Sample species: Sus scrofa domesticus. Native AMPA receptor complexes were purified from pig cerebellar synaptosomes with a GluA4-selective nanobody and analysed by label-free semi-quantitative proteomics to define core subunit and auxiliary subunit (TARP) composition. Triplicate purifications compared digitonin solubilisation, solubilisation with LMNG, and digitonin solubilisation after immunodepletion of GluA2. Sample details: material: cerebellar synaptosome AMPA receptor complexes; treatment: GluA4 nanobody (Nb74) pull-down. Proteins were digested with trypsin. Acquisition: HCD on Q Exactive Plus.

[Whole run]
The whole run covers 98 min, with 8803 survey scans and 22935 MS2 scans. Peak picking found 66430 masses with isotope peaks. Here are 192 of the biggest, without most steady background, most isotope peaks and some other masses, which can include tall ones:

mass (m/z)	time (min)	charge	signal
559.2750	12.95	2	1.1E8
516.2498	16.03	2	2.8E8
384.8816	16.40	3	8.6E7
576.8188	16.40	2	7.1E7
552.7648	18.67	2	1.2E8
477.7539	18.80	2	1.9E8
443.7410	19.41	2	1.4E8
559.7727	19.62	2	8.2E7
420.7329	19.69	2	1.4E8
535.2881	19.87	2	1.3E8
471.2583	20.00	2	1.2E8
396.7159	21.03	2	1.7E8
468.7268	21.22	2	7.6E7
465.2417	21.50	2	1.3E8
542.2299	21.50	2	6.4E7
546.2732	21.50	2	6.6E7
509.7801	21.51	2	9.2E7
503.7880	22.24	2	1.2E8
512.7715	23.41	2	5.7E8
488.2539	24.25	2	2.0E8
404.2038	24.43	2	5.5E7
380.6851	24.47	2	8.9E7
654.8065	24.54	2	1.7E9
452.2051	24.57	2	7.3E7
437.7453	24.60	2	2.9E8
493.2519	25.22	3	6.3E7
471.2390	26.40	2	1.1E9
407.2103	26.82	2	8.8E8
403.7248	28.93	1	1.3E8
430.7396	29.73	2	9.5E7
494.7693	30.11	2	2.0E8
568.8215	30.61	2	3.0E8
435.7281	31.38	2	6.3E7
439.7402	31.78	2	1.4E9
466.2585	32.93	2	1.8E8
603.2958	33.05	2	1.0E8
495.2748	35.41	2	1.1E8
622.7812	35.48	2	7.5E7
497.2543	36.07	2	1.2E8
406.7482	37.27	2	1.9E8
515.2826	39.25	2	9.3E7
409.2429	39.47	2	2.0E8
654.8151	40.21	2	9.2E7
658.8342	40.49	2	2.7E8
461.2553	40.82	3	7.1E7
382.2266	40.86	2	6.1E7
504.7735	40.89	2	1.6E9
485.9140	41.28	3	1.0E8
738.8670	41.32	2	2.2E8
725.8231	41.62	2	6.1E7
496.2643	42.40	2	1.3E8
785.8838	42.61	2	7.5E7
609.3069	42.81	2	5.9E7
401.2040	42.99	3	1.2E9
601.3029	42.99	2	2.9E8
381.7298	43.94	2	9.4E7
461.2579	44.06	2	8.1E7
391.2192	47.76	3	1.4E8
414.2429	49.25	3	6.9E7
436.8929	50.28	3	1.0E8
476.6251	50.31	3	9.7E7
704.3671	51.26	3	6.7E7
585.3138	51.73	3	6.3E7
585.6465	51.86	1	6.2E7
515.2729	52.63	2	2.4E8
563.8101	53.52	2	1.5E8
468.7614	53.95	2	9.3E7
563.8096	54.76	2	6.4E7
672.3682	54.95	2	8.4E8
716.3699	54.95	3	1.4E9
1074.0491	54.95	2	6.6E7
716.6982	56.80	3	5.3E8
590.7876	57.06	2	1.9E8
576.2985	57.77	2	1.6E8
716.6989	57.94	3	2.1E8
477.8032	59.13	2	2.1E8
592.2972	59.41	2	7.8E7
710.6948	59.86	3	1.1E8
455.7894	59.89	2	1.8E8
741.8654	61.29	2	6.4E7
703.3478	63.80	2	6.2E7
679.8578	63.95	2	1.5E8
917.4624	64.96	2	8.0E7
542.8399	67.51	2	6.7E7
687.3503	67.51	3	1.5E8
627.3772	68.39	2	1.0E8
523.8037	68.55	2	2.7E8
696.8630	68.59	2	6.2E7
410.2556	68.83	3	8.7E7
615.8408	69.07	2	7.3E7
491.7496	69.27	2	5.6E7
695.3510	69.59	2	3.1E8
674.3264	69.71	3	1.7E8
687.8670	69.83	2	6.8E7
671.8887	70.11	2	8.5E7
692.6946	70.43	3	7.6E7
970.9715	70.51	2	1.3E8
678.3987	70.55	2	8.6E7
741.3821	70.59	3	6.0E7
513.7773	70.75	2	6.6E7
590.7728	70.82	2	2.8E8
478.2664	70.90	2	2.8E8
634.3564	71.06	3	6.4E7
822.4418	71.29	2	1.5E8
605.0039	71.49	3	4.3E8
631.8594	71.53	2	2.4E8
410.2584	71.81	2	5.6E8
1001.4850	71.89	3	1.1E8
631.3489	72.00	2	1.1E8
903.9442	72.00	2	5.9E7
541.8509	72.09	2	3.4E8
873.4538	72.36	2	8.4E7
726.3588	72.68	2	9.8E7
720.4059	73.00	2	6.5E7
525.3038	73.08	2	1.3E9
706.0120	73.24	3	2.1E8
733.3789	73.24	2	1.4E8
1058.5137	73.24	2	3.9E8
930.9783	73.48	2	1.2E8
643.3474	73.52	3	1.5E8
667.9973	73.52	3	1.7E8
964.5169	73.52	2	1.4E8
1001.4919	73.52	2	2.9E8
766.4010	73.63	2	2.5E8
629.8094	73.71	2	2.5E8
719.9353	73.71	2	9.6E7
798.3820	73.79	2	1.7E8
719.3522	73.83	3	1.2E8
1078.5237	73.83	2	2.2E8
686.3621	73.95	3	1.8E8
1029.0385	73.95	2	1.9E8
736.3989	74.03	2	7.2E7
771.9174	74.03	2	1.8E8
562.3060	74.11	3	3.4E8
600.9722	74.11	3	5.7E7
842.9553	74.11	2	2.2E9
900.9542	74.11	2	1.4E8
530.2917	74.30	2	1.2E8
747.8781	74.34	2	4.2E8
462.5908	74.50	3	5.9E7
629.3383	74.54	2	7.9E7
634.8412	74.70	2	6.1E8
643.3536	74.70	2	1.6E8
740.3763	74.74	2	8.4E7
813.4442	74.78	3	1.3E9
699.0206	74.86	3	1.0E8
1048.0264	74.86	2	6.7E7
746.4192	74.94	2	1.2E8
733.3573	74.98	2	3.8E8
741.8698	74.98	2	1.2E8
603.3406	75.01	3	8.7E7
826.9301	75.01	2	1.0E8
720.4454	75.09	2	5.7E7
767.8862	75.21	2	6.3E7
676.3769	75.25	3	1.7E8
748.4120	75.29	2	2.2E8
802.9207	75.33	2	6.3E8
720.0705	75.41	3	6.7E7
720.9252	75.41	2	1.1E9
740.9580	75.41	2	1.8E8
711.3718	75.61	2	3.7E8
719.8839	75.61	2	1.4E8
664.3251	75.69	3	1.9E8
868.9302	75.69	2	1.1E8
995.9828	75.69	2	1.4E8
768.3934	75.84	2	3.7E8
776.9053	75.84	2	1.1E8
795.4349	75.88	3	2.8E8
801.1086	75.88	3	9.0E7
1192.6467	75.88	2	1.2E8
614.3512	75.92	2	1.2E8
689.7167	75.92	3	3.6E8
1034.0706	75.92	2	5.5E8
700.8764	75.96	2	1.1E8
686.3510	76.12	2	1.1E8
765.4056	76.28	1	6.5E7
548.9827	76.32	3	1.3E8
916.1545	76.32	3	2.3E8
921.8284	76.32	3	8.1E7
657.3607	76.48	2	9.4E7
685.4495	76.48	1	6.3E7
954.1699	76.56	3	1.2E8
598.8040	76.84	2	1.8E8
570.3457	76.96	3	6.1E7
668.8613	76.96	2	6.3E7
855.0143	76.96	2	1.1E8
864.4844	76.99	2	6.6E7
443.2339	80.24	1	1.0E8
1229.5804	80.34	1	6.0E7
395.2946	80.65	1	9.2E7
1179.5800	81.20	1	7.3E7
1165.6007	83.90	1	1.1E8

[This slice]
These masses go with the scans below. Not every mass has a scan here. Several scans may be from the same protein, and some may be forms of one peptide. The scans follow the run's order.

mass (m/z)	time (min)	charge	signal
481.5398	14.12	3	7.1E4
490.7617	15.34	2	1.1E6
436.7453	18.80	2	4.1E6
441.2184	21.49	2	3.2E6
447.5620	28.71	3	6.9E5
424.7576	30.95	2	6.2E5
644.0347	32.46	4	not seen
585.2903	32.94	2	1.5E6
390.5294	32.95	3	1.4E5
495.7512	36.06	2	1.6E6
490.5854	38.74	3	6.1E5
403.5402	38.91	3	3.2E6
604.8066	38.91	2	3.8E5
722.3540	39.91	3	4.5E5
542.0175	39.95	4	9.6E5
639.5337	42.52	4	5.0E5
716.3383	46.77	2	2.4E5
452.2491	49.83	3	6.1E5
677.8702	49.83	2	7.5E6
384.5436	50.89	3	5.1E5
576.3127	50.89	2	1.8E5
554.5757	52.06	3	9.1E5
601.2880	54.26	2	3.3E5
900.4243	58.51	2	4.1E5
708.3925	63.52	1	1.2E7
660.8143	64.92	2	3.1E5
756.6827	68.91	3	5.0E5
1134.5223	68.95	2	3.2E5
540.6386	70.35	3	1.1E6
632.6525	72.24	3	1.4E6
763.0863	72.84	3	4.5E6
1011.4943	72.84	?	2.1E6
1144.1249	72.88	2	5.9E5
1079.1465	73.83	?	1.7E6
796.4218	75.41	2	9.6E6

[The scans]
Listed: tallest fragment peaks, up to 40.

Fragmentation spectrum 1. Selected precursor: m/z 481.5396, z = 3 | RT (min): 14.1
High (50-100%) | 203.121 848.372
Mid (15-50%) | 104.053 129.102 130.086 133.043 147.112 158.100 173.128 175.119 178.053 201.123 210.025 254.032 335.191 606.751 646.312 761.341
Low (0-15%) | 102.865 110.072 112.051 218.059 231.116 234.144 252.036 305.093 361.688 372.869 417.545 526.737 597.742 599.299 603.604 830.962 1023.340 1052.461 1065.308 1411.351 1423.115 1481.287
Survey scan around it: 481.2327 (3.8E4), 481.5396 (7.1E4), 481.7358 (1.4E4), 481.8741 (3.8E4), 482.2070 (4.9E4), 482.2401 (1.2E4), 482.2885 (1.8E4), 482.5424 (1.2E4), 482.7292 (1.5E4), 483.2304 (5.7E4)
Peptide: MVC(cam)GSDGHTYTSK, probability 0.99
Source protein: Testican-1 (SPOCK1, A0A4X1V605)
Annotated peaks: 147.112 -> y1, 234.144 -> y2, 335.191 -> y3, 599.299 -> y5, 1052.461 -> y10, 526.737 -> y10++, 606.751 -> y11++, 231.116 -> b2, 129.102 -> y1-H2O, 130.086 -> y1-NH3, 597.742 -> y11-H2O++, 203.121 -> a2, 305.093 -> int. C(cam)GS, 104.053 -> immonium M, 110.072 -> immonium H, 133.043 -> immonium C(cam)

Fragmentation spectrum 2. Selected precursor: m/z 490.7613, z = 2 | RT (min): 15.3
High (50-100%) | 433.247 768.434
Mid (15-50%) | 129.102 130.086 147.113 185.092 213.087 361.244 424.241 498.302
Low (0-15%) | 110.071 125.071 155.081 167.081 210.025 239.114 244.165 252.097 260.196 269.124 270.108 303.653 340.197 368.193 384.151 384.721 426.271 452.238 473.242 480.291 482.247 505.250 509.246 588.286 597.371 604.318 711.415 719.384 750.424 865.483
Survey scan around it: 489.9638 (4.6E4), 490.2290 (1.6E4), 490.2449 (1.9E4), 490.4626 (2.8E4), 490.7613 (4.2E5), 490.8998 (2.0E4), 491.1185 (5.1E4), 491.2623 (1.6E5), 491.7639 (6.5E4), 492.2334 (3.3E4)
Peptide: DPGNVHTLK, probability 0.99
Source protein: Neurexin-2-beta (NRXN2, A0A8D0P9L9)
Annotated peaks: 147.113 -> y1, 260.196 -> y2, 361.244 -> y3, 498.302 -> y4, 597.371 -> y5, 711.415 -> y6, 768.434 -> y7, 384.721 -> y7++, 865.483 -> y8, 433.247 -> y8++, 213.087 -> b2, 270.108 -> b3, 384.151 -> b4, 129.102 -> y1-H2O, 130.086 -> y1-NH3, 480.291 -> y4-H2O, 750.424 -> y7-H2O, 424.241 -> y8-H2O++, 252.097 -> b3-H2O, 185.092 -> a2, 482.247 -> prec-NH3++, 155.081 -> int. PG, 239.114 -> int. HT, 269.124 -> int. PGN, 368.193 -> int. PGNV, 505.250 -> int. PGNVH, 110.071 -> immonium H

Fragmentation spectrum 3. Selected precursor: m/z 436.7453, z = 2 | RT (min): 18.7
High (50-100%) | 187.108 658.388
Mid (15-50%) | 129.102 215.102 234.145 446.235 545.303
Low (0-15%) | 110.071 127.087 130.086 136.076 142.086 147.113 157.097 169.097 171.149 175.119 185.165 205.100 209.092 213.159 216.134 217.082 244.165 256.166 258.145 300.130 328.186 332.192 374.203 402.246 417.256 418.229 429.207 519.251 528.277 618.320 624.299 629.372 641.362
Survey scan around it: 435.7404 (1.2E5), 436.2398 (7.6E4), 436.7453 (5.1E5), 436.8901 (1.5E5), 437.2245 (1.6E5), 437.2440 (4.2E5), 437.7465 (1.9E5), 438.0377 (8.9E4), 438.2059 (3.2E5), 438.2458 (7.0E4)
Peptide: unassigned

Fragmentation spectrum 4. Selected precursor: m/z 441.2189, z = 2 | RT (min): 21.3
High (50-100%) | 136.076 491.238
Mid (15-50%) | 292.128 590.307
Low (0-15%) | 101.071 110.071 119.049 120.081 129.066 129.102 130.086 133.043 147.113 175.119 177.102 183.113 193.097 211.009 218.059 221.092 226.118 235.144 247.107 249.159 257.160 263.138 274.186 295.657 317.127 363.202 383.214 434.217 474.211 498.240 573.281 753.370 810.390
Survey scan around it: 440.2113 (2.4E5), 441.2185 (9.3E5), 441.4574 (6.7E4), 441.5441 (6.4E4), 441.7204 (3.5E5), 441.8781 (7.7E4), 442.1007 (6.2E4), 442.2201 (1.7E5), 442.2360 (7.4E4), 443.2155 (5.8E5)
Peptide: AGYVGC(cam)VR, probability 0.99
Source protein: Neurexin-2-beta (NRXN2, A0A8D0P9L9)
Annotated peaks: 175.119 -> y1, 274.186 -> y2, 434.217 -> y3, 491.238 -> y4, 590.307 -> y5, 295.657 -> y5++, 753.370 -> y6, 810.390 -> y7, 129.066 -> b2, 292.128 -> b3, 257.160 -> y2-NH3, 474.211 -> y4-NH3, 573.281 -> y5-NH3, 101.071 -> a2, 193.097 -> int. GY-CO, 218.059 -> int. GC(cam), 221.092 -> int. GY, 235.144 -> int. YV-CO, 263.138 -> int. YV, 317.127 -> int. VGC(cam), 133.043 -> immonium C(cam), 136.076 -> immonium Y

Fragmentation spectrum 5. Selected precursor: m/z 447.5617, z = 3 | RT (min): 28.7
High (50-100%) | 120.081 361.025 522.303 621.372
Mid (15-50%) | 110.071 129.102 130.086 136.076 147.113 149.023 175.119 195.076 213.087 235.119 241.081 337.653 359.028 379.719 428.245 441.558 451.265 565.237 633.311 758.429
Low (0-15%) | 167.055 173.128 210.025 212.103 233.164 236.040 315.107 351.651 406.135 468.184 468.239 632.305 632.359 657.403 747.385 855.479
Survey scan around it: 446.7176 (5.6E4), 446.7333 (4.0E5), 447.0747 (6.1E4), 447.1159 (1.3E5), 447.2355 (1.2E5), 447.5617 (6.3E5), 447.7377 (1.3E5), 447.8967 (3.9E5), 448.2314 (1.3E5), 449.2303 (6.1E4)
Peptide: QENNPHVALYR, probability 0.99
Source protein: Hypoxia up-regulated protein 1 (HYOU1, A0A8D1FU70)
Annotated peaks: 175.119 -> y1, 451.265 -> y3, 522.303 -> y4, 621.372 -> y5, 758.429 -> y6, 379.719 -> y6++, 855.479 -> y7, 428.245 -> y7++, 241.081 -> b2-NH3, 468.184 -> b4-H2O, 565.237 -> b5-H2O, 351.651 -> b6-H2O++, 441.558 -> prec-H2O+++, 212.103 -> int. NP, 235.119 -> int. PH, 110.071 -> immonium H, 136.076 -> immonium Y

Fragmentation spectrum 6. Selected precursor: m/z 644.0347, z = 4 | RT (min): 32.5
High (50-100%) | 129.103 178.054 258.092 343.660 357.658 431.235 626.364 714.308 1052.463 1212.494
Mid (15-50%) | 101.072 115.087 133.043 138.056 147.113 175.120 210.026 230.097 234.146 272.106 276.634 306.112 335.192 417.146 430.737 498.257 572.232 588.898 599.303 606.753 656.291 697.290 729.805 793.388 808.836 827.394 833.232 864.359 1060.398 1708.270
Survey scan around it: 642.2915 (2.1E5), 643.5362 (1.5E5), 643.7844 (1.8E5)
Peptide: C(cam)KPC(cam)PAIQSAM(ox)VC(cam)GSDGHTYTSK via the M+2 peak, probability 0.99
Source protein: Testican-1 (SPOCK1, A0A4X1V605)
Annotated peaks: 147.113 -> y1, 234.146 -> y2, 335.192 -> y3, 498.257 -> y4, 599.303 -> y5, 793.388 -> y7, 1052.463 -> y10, 1212.494 -> y11, 606.753 -> y11++, 656.291 -> y12++, 729.805 -> y13++, 808.836 -> y15++, 714.308 -> b6, 357.658 -> b6++, 827.394 -> b7, 129.103 -> y1-H2O, 864.359 -> y16-NH3++, 272.106 -> b2-NH3, 697.290 -> b6-NH3, 133.043 -> a1, 230.097 -> int. PC(cam)-CO, 258.092 -> int. PC(cam), 306.112 -> int. SAM(ox), 101.072 -> immonium Q

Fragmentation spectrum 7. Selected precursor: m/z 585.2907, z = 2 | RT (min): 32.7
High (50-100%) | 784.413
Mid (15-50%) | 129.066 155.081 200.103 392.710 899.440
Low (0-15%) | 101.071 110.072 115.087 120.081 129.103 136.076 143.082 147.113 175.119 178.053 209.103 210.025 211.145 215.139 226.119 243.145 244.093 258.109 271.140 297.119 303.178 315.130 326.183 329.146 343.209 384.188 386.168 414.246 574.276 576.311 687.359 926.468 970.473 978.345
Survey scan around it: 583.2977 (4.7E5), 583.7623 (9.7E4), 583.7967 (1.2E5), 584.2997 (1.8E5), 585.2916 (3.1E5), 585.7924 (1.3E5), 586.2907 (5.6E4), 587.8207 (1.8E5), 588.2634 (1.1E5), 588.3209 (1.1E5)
Peptide: GAAADPLC(cam)APAR, probability 0.99
Source protein: Neurexin-2-beta (NRXN2, A0A8D0P9L9)
Annotated peaks: 175.119 -> y1, 343.209 -> y3, 414.246 -> y4, 574.276 -> y5, 687.359 -> y6, 784.413 -> y7, 392.710 -> y7++, 899.440 -> y8, 970.473 -> y9, 129.066 -> b2, 200.103 -> b3, 271.140 -> b4, 386.168 -> b5, 326.183 -> y3-NH3, 101.071 -> a2, 243.145 -> a4, 115.087 -> int. AA-CO, 143.082 -> int. AA, 211.145 -> int. PL, 258.109 -> int. AAD, 329.146 -> int. AAAD

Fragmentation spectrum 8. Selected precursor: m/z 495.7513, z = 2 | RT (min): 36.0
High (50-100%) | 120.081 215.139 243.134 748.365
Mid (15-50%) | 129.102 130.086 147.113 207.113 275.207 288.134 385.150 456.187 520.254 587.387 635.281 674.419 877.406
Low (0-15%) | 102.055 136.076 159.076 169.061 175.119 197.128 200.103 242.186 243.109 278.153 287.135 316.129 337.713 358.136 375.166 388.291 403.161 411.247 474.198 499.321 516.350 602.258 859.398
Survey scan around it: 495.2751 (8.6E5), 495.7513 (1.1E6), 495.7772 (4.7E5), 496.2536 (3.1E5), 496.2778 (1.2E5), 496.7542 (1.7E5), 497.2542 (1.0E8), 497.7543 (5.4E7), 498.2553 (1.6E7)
Peptide: LELDGGQMK, probability 0.99
Source protein: Neurexin-2-beta (NRXN2, A0A8D0P9L9)
Annotated peaks: 147.113 -> y1, 278.153 -> y2, 520.254 -> y5, 635.281 -> y6, 748.365 -> y7, 877.406 -> y8, 243.134 -> b2, 129.102 -> y1-H2O, 130.086 -> y1-NH3, 859.398 -> y8-H2O, 215.139 -> a2, 243.109 -> int. GGQ, 358.136 -> int. DGGQ, 102.055 -> immonium E

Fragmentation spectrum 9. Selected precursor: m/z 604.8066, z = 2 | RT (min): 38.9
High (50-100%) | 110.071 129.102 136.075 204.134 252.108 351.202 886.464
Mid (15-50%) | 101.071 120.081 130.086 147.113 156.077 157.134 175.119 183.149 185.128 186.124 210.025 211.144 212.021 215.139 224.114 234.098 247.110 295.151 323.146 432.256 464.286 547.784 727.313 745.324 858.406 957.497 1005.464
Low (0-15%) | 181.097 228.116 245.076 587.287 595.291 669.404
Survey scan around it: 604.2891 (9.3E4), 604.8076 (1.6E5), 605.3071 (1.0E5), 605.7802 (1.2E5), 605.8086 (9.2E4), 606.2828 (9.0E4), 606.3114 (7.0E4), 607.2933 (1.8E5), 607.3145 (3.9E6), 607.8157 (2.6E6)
Peptide: GGHAGTTYIFGK, probability 0.99
Source protein: a variant or close relative of Neurexin-2-beta (NRXN2, A0A8D0P9L9)
Annotated peaks: 147.113 -> y1, 204.134 -> y2, 351.202 -> y3, 464.286 -> y4, 886.464 -> y8, 957.497 -> y9, 547.784 -> y10++, 252.108 -> b3, 323.146 -> b4, 745.324 -> b8, 858.406 -> b9, 129.102 -> y1-H2O, 130.086 -> y1-NH3, 186.124 -> y2-H2O, 234.098 -> b3-H2O, 727.313 -> b8-H2O, 224.114 -> a3, 295.151 -> a4, 110.071 -> immonium H, 120.081 -> immonium F, 136.075 -> immonium Y

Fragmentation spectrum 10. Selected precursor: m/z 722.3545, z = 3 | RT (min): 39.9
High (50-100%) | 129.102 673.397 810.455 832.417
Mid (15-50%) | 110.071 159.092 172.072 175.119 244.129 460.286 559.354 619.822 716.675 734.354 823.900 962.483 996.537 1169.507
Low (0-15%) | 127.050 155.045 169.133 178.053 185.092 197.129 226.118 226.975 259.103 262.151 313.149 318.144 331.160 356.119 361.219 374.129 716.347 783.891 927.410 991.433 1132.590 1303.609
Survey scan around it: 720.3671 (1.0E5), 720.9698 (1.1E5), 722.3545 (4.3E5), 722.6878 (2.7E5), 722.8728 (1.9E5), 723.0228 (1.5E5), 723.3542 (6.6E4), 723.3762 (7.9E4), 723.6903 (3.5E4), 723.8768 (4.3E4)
Peptide: GNSDKPVNDNQWHNVVVSR, probability 0.99
Source protein: Neurexin-2-beta (NRXN2, A0A8D0P9L9)
Annotated peaks: 175.119 -> y1, 262.151 -> y2, 361.219 -> y3, 460.286 -> y4, 559.354 -> y5, 673.397 -> y6, 810.455 -> y7, 996.537 -> y8, 619.822 -> y10++, 734.354 -> y12++, 783.891 -> y13++, 832.417 -> y14++, 172.072 -> b2, 259.103 -> b3, 374.129 -> b4, 927.410 -> b9, 1169.507 -> b11, 823.900 -> y14-NH3++, 155.045 -> b2-NH3, 356.119 -> b4-H2O, 716.347 -> prec-H2O+++, 716.675 -> prec-NH3+++, 169.133 -> int. PV-CO, 197.129 -> int. PV, 244.129 -> int. DK, 313.149 -> int. SDK-H2O, 331.160 -> int. SDK, 110.071 -> immonium H, 159.092 -> immonium W

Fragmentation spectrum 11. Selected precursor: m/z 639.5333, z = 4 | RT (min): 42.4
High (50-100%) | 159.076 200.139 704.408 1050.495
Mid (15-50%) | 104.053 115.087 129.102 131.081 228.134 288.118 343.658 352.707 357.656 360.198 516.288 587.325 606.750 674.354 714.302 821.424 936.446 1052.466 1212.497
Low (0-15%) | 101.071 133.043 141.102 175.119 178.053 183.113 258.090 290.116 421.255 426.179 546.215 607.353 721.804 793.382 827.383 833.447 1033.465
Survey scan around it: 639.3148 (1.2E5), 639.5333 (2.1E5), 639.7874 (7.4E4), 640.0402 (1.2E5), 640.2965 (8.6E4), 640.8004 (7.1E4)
Peptide: C(cam)KPC(cam)PAIQSAMVC(cam)GSDGHTYTSK, probability 0.90
Source protein: Testican-1 (SPOCK1, A0A4X1V605)
Annotated peaks: 793.382 -> y7, 1052.466 -> y10, 1212.497 -> y11, 606.750 -> y11++, 721.804 -> y13++, 546.215 -> b4, 714.302 -> b6, 357.656 -> b6++, 827.383 -> b7, 129.102 -> y1-H2O, 133.043 -> a1, 290.116 -> int. SAM, 426.179 -> int. PC(cam)PA, 101.071 -> immonium Q, 104.053 -> immonium M

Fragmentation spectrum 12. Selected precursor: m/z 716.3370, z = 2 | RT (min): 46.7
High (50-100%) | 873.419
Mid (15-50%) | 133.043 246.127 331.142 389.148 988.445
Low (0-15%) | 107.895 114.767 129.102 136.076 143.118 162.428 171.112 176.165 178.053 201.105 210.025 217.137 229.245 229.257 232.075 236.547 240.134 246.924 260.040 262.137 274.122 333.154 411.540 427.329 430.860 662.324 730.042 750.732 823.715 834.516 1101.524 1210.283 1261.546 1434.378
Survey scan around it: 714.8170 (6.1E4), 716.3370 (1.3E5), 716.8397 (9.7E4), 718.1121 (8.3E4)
Peptide: VAC(cam)IDPNPNFER, probability 0.90
Source protein: Methyltransferase like 7A (METTL7A, A0A0B8RSL6)
Annotated peaks: 662.324 -> y5, 873.419 -> y7, 988.445 -> y8, 1101.524 -> y9, 171.112 -> b2, 331.142 -> b3, 143.118 -> a2, 232.075 -> int. AC(cam), 246.127 -> int. C(cam)I-CO, 274.122 -> int. C(cam)I, 389.148 -> int. C(cam)ID, 133.043 -> immonium C(cam)

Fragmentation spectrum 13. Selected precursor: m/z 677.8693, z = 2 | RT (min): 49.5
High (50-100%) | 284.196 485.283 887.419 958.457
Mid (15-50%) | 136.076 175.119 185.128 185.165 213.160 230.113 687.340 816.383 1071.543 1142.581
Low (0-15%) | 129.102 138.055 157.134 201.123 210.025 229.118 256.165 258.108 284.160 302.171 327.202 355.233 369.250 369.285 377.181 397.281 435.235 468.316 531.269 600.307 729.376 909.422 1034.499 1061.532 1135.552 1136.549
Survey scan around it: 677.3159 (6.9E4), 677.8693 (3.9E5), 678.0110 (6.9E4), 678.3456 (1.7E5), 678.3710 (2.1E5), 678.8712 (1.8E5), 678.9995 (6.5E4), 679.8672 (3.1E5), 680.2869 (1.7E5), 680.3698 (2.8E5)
Peptide: VLALAAESDPNVR, probability 0.99
Source protein: Neurexin-2-beta (NRXN2, A0A8D0P9L9)
Annotated peaks: 175.119 -> y1, 485.283 -> y4, 600.307 -> y5, 687.340 -> y6, 816.383 -> y7, 887.419 -> y8, 958.457 -> y9, 1071.543 -> y10, 1142.581 -> y11, 213.160 -> b2, 284.196 -> b3, 397.281 -> b4, 468.316 -> b5, 185.165 -> a2, 369.285 -> a4, 157.134 -> int. LA-CO, 185.128 -> int. LA, 256.165 -> int. ALA, 327.202 -> int. ALAA, 369.250 -> int. LALA

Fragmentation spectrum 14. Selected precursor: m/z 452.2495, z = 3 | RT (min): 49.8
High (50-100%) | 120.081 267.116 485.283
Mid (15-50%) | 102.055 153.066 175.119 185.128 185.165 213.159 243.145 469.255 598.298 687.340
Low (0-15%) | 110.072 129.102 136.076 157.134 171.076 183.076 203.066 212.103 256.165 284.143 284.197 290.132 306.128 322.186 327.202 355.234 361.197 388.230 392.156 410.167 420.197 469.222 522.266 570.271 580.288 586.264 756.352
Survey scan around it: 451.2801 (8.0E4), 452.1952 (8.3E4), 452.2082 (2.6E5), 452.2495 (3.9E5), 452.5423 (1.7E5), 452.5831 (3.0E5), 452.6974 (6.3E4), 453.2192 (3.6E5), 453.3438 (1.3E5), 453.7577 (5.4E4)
The same neutral mass as scan 13, at another charge and at about the same time. The peaks in common include that scan's b2, b3, y1, y4 and y6.
Peptide: VLALAAESDPNVR, probability 0.99
Source protein: Neurexin-2-beta (NRXN2, A0A8D0P9L9)
Annotated peaks: 175.119 -> y1, 388.230 -> y3, 485.283 -> y4, 243.145 -> y4++, 687.340 -> y6, 213.159 -> b2, 284.197 -> b3, 185.165 -> a2, 256.165 -> int. ALA, 327.202 -> int. ALAA, 102.055 -> immonium E

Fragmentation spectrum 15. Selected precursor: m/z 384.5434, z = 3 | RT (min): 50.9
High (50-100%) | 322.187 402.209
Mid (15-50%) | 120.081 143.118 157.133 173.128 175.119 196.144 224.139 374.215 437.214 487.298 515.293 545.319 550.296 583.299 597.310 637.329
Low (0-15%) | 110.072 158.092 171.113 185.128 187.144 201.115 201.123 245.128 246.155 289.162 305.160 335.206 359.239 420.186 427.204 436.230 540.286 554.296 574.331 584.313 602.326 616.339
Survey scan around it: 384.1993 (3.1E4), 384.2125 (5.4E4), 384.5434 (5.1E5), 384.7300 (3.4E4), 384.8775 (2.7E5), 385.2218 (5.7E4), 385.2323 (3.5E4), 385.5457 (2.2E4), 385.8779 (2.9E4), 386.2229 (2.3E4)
Peptide: RTGSISLDFR, probability 0.99
Source protein: Neurexin-2-beta (NRXN2, A0A8D0P9L9)
Annotated peaks: 175.119 -> y1, 322.187 -> y2, 437.214 -> y3, 550.296 -> y4, 637.329 -> y5, 158.092 -> b3++, 402.209 -> b4, 515.293 -> b5, 602.326 -> b6, 305.160 -> y2-NH3, 420.186 -> y3-NH3, 584.313 -> b6-H2O, 374.215 -> a4, 487.298 -> a5, 574.331 -> a6, 173.128 -> int. SI-CO, 201.123 -> int. SI, 120.081 -> immonium F

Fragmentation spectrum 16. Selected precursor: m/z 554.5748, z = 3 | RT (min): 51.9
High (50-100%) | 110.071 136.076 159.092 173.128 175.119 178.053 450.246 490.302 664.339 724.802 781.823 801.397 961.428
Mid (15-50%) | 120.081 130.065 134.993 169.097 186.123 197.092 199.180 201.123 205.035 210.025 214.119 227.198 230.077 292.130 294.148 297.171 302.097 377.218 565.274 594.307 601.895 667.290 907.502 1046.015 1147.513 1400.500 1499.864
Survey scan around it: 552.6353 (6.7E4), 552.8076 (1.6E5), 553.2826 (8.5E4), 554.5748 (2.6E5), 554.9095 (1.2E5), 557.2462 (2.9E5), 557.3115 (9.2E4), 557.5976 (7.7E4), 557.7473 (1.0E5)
Peptide: VNDGEWC(cam)HVDFQR, probability 0.99
Source protein: Neurexin-2-beta (NRXN2, A0A8D0P9L9)
Annotated peaks: 175.119 -> y1, 450.246 -> y3, 565.274 -> y4, 664.339 -> y5, 801.397 -> y6, 961.428 -> y7, 1147.513 -> y8, 667.290 -> y10++, 724.802 -> y11++, 781.823 -> y12++, 214.119 -> b2, 197.092 -> b2-NH3, 186.123 -> a2, 230.077 -> int. ND, 302.097 -> int. DGE, 110.071 -> immonium H, 120.081 -> immonium F, 159.092 -> immonium W

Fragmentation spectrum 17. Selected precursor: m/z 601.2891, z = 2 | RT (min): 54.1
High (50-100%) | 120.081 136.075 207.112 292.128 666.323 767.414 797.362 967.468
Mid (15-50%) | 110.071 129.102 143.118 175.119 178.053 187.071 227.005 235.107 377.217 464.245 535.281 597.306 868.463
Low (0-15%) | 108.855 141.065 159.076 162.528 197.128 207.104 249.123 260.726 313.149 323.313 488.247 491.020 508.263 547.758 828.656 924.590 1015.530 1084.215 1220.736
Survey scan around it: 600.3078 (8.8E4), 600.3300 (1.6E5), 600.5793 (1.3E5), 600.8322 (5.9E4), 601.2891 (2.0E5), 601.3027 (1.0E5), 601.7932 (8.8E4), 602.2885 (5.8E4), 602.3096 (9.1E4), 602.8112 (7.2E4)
Peptide: AYGLMMATTSR, probability 0.99
Source protein: Neurexin-2-beta (NRXN2, A0A8D0P9L9)
Annotated peaks: 175.119 -> y1, 464.245 -> y4, 535.281 -> y5, 666.323 -> y6, 797.362 -> y7, 967.468 -> y9, 235.107 -> b2, 292.128 -> b3, 207.112 -> a2, 136.075 -> immonium Y

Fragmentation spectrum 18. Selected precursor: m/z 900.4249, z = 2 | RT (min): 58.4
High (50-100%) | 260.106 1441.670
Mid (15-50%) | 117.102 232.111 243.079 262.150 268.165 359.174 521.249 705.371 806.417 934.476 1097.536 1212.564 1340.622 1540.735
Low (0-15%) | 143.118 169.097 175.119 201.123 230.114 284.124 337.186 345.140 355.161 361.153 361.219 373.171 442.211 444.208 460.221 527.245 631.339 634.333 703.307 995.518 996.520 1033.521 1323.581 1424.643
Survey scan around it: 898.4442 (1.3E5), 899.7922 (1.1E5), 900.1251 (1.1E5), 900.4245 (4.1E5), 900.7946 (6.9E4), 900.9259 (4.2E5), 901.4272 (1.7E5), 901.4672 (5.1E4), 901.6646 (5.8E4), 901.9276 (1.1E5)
Peptide: VC(cam)VTQDYQTALC(cam)VSR, probability 0.99
Source protein: Testican-1 (SPOCK1, A0A4X1V605)
Annotated peaks: 175.119 -> y1, 262.150 -> y2, 361.219 -> y3, 521.249 -> y4, 634.333 -> y5, 705.371 -> y6, 806.417 -> y7, 934.476 -> y8, 1097.536 -> y9, 1212.564 -> y10, 1340.622 -> y11, 1441.670 -> y12, 1540.735 -> y13, 260.106 -> b2, 359.174 -> b3, 460.221 -> b4, 703.307 -> b6, 1424.643 -> y12-NH3, 442.211 -> b4-H2O, 232.111 -> a2, 201.123 -> int. VT, 230.114 -> int. TQ, 345.140 -> int. TQD, 361.153 -> int. C(cam)VT, 444.208 -> int. VTQD

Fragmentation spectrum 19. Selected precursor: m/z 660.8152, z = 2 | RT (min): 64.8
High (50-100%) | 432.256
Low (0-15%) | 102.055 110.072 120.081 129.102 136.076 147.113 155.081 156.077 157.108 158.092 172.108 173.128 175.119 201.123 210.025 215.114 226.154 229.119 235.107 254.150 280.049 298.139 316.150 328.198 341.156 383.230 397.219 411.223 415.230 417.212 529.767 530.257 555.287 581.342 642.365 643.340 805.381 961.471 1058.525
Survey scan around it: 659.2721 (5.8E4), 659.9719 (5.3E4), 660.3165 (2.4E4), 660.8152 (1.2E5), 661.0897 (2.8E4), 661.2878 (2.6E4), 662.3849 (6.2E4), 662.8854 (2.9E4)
Peptide: DFPGVYSTINAH, probability 0.99
Source protein: COP9 signalosome complex subunit 8 (A0A8D1RF58)
Annotated peaks: 156.077 -> y1, 341.156 -> y3, 555.287 -> y5, 805.381 -> y7, 961.471 -> y9, 1058.525 -> y10, 529.767 -> y10++, 235.107 -> a2, 110.072 -> immonium H, 120.081 -> immonium F, 136.076 -> immonium Y

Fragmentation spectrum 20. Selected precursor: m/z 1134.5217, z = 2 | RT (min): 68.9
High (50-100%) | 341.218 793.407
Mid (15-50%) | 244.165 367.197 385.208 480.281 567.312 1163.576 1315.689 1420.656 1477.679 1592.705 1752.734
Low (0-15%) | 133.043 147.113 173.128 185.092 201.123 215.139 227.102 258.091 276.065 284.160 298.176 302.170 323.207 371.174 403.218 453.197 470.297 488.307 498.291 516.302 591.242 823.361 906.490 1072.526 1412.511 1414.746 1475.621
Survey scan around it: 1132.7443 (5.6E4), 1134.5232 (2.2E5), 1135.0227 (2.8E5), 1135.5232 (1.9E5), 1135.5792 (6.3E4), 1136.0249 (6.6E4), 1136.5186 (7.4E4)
Peptide: SLTTLC(cam)DGPC(cam)PC(cam)LPEPEPPK, probability 0.99
Source protein: Testican-1 (SPOCK1, A0A4X1V605)
Annotated peaks: 147.113 -> y1, 244.165 -> y2, 341.218 -> y3, 567.312 -> y5, 793.407 -> y7, 906.490 -> y8, 1163.576 -> y10, 1420.656 -> y12, 1477.679 -> y13, 1592.705 -> y14, 1752.734 -> y15, 201.123 -> b2, 302.170 -> b3, 403.218 -> b4, 516.302 -> b5, 1475.621 -> b13, 323.207 -> y3-H2O, 284.160 -> b3-H2O, 385.208 -> b4-H2O, 498.291 -> b5-H2O, 173.128 -> a2, 488.307 -> a5, 215.139 -> int. LT, 227.102 -> int. PE, 258.091 -> int. PC(cam), 276.065 -> int. C(cam)D, 371.174 -> int. PC(cam)L, 453.197 -> int. PEPE, 133.043 -> immonium C(cam)

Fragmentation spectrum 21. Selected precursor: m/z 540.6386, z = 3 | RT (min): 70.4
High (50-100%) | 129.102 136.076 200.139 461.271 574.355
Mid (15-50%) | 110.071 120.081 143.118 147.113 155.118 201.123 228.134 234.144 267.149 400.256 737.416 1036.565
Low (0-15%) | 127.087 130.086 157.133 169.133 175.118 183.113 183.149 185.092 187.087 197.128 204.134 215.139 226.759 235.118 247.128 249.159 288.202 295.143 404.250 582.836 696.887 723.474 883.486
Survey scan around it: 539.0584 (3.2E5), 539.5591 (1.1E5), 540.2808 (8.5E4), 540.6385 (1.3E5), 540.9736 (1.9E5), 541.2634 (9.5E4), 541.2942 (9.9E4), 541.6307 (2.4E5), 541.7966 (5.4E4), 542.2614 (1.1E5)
Peptide: NLDLKGELYIGGLSK, probability 0.99
Source protein: Neurexin-2-beta (NRXN2, A0A8D0P9L9)
Annotated peaks: 147.113 -> y1, 234.144 -> y2, 404.250 -> y4, 461.271 -> y5, 574.355 -> y6, 737.416 -> y7, 1036.565 -> y10, 582.836 -> y11++, 696.887 -> y13++, 228.134 -> b2, 883.486 -> b8, 129.102 -> y1-H2O, 130.086 -> y1-NH3, 200.139 -> a2, 183.113 -> int. LS-H2O, 201.123 -> int. LS, 136.076 -> immonium Y

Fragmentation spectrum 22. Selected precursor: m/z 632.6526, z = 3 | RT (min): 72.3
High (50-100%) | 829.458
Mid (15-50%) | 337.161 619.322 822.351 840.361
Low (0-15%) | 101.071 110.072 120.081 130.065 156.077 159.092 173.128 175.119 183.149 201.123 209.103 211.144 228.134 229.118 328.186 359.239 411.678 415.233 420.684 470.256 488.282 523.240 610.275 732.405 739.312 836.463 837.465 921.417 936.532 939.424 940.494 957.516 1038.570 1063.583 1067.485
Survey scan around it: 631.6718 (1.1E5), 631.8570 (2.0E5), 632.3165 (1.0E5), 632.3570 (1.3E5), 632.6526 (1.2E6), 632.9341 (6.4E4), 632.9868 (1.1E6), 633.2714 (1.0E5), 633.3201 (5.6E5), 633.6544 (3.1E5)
Peptide: AHQWSETVQPIMEALR, probability 0.99
Source protein: COP9 signalosome complex subunit 8 (A0A8D1RF58)
Annotated peaks: 175.119 -> y1, 359.239 -> y3, 488.282 -> y4, 619.322 -> y5, 732.405 -> y6, 829.458 -> y7, 415.233 -> y7++, 957.516 -> y8, 209.103 -> b2, 337.161 -> b3, 523.240 -> b4, 610.275 -> b5, 739.312 -> b6, 840.361 -> b7, 420.684 -> b7++, 939.424 -> b8, 1067.485 -> b9, 940.494 -> y8-NH3, 470.256 -> y8-H2O++, 1038.570 -> y9-H2O, 822.351 -> b7-H2O, 411.678 -> b7-H2O++, 921.417 -> b8-H2O, 173.128 -> int. TV-CO, 183.149 -> int. PI-CO, 201.123 -> int. TV, 211.144 -> int. PI, 228.134 -> int. VQ, 101.071 -> immonium Q, 110.072 -> immonium H, 159.092 -> immonium W

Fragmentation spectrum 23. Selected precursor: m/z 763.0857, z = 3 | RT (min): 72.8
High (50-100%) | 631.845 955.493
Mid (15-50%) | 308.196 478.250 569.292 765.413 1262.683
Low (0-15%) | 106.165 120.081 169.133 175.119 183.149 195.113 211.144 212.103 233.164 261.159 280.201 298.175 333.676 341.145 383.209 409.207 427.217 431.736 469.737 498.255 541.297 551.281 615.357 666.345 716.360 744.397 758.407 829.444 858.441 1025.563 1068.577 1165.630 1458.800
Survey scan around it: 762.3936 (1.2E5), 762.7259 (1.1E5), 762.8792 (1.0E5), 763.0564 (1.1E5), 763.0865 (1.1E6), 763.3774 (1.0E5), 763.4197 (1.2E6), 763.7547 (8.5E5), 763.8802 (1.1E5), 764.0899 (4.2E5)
Peptide: FIPLSEAAPVPPIPNEQQLAR, probability 0.99
Source protein: COP9 signalosome complex subunit 8 (A0A8D1RF58)
Annotated peaks: 175.119 -> y1, 615.357 -> y5, 744.397 -> y6, 858.441 -> y7, 955.493 -> y8, 478.250 -> y8++, 1068.577 -> y9, 1165.630 -> y10, 1262.683 -> y11, 631.845 -> y11++, 1458.800 -> y13, 261.159 -> b2, 758.407 -> b7, 829.444 -> b8, 1025.563 -> b10, 469.737 -> y8-NH3++, 233.164 -> a2, 183.149 -> int. IP-CO, 195.113 -> int. PP, 211.144 -> int. IP, 212.103 -> int. PN, 298.175 -> int. PLS, 308.196 -> int. PPI, 341.145 -> int. PNE, 427.217 -> int. PLSE, 498.255 -> int. PLSEA, 551.281 -> int. PIPNE, 569.292 -> int. PLSEAA, 120.081 -> immonium F

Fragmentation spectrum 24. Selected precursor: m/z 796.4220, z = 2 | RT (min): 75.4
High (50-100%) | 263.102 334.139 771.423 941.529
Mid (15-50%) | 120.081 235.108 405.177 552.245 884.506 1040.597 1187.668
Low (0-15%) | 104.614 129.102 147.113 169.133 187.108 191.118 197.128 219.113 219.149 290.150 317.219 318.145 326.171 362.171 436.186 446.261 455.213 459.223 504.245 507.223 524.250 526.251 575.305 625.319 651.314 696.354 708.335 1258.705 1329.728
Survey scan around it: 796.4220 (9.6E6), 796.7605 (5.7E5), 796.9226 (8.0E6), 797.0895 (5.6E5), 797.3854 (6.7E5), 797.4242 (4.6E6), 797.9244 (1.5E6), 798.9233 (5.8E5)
Peptide: DFAAFVGLPVEEAVK, probability 0.99
Source protein: COP9 signalosome complex subunit 8 (A0A8D1RF58)
Annotated peaks: 147.113 -> y1, 317.219 -> y3, 446.261 -> y4, 575.305 -> y5, 771.423 -> y7, 884.506 -> y8, 941.529 -> y9, 1040.597 -> y10, 1187.668 -> y11, 1258.705 -> y12, 263.102 -> b2, 334.139 -> b3, 405.177 -> b4, 552.245 -> b5, 651.314 -> b6, 708.335 -> b7, 129.102 -> y1-H2O, 235.108 -> a2, 524.250 -> a5, 169.133 -> int. PV-CO, 191.118 -> int. FA-CO, 197.128 -> int. PV, 219.113 -> int. FA, 290.150 -> int. FAA, 326.171 -> int. PVE, 455.213 -> int. PVEE, 526.251 -> int. PVEEA, 625.319 -> int. PVEEAV, 120.081 -> immonium F

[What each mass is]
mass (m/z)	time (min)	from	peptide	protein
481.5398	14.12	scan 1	MVC(cam)GSDGHTYTSK	SPOCK1
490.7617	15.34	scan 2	DPGNVHTLK	NRXN2
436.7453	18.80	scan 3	not assigned	-
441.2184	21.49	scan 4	AGYVGC(cam)VR	NRXN2
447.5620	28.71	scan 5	QENNPHVALYR	HYOU1
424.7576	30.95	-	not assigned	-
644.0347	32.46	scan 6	C(cam)KPC(cam)PAIQSAM(ox)VC(cam)GSDGHTYTSK via the M+2 peak	SPOCK1
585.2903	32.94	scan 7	GAAADPLC(cam)APAR	NRXN2
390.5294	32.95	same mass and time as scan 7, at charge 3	GAAADPLC(cam)APAR	NRXN2
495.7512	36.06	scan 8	LELDGGQMK	NRXN2
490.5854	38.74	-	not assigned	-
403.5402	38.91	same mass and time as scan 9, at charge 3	GGHAGTTYIFGK	a variant or close relative of NRXN2
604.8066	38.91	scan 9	GGHAGTTYIFGK	a variant or close relative of NRXN2
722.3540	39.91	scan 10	GNSDKPVNDNQWHNVVVSR	NRXN2
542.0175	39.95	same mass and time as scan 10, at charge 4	GNSDKPVNDNQWHNVVVSR	NRXN2
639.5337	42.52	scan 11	C(cam)KPC(cam)PAIQSAMVC(cam)GSDGHTYTSK	SPOCK1
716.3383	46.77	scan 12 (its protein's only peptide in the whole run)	VAC(cam)IDPNPNFER	METTL7A (rests on one peptide)
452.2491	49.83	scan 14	VLALAAESDPNVR	NRXN2
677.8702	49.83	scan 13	VLALAAESDPNVR	NRXN2
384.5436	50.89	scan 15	RTGSISLDFR	NRXN2
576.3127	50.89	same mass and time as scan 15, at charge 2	RTGSISLDFR	NRXN2
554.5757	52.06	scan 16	VNDGEWC(cam)HVDFQR	NRXN2
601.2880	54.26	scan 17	AYGLMMATTSR	NRXN2
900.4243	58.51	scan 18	VC(cam)VTQDYQTALC(cam)VSR	SPOCK1
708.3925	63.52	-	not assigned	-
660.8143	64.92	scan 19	DFPGVYSTINAH	COP9 signalosome complex subunit 8 (A0A8D1RF58)
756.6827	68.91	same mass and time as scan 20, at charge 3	SLTTLC(cam)DGPC(cam)PC(cam)LPEPEPPK	SPOCK1
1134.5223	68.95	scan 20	SLTTLC(cam)DGPC(cam)PC(cam)LPEPEPPK	SPOCK1
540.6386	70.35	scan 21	NLDLKGELYIGGLSK	NRXN2
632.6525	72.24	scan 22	AHQWSETVQPIMEALR	COP9 signalosome complex subunit 8 (A0A8D1RF58)
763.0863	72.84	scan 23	FIPLSEAAPVPPIPNEQQLAR	COP9 signalosome complex subunit 8 (A0A8D1RF58)
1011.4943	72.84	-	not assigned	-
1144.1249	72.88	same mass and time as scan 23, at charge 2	FIPLSEAAPVPPIPNEQQLAR	COP9 signalosome complex subunit 8 (A0A8D1RF58)
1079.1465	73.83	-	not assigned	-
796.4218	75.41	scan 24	DFAAFVGLPVEEAVK	COP9 signalosome complex subunit 8 (A0A8D1RF58)

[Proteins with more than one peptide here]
- Scans 1, 6, 11, 18 and 20: 4 peptides of Testican-1 (SPOCK1, A0A4X1V605). These scans cover residues 108-122, 148-170 and 183-202 of its 451 residues.
- Scans 2, 4, 7, 8, 9, 10, 13, 14, 15, 16, 17 and 21: 11 peptides of Neurexin-2-beta (NRXN2, A0A8D0P9L9) or of its close relatives.
- Scans 19, 22, 23 and 24: 4 peptides of COP9 signalosome complex subunit 8 (A0A8D1RF58). These scans cover residues 96-121, 143-157 and 190-210 of its 220 residues.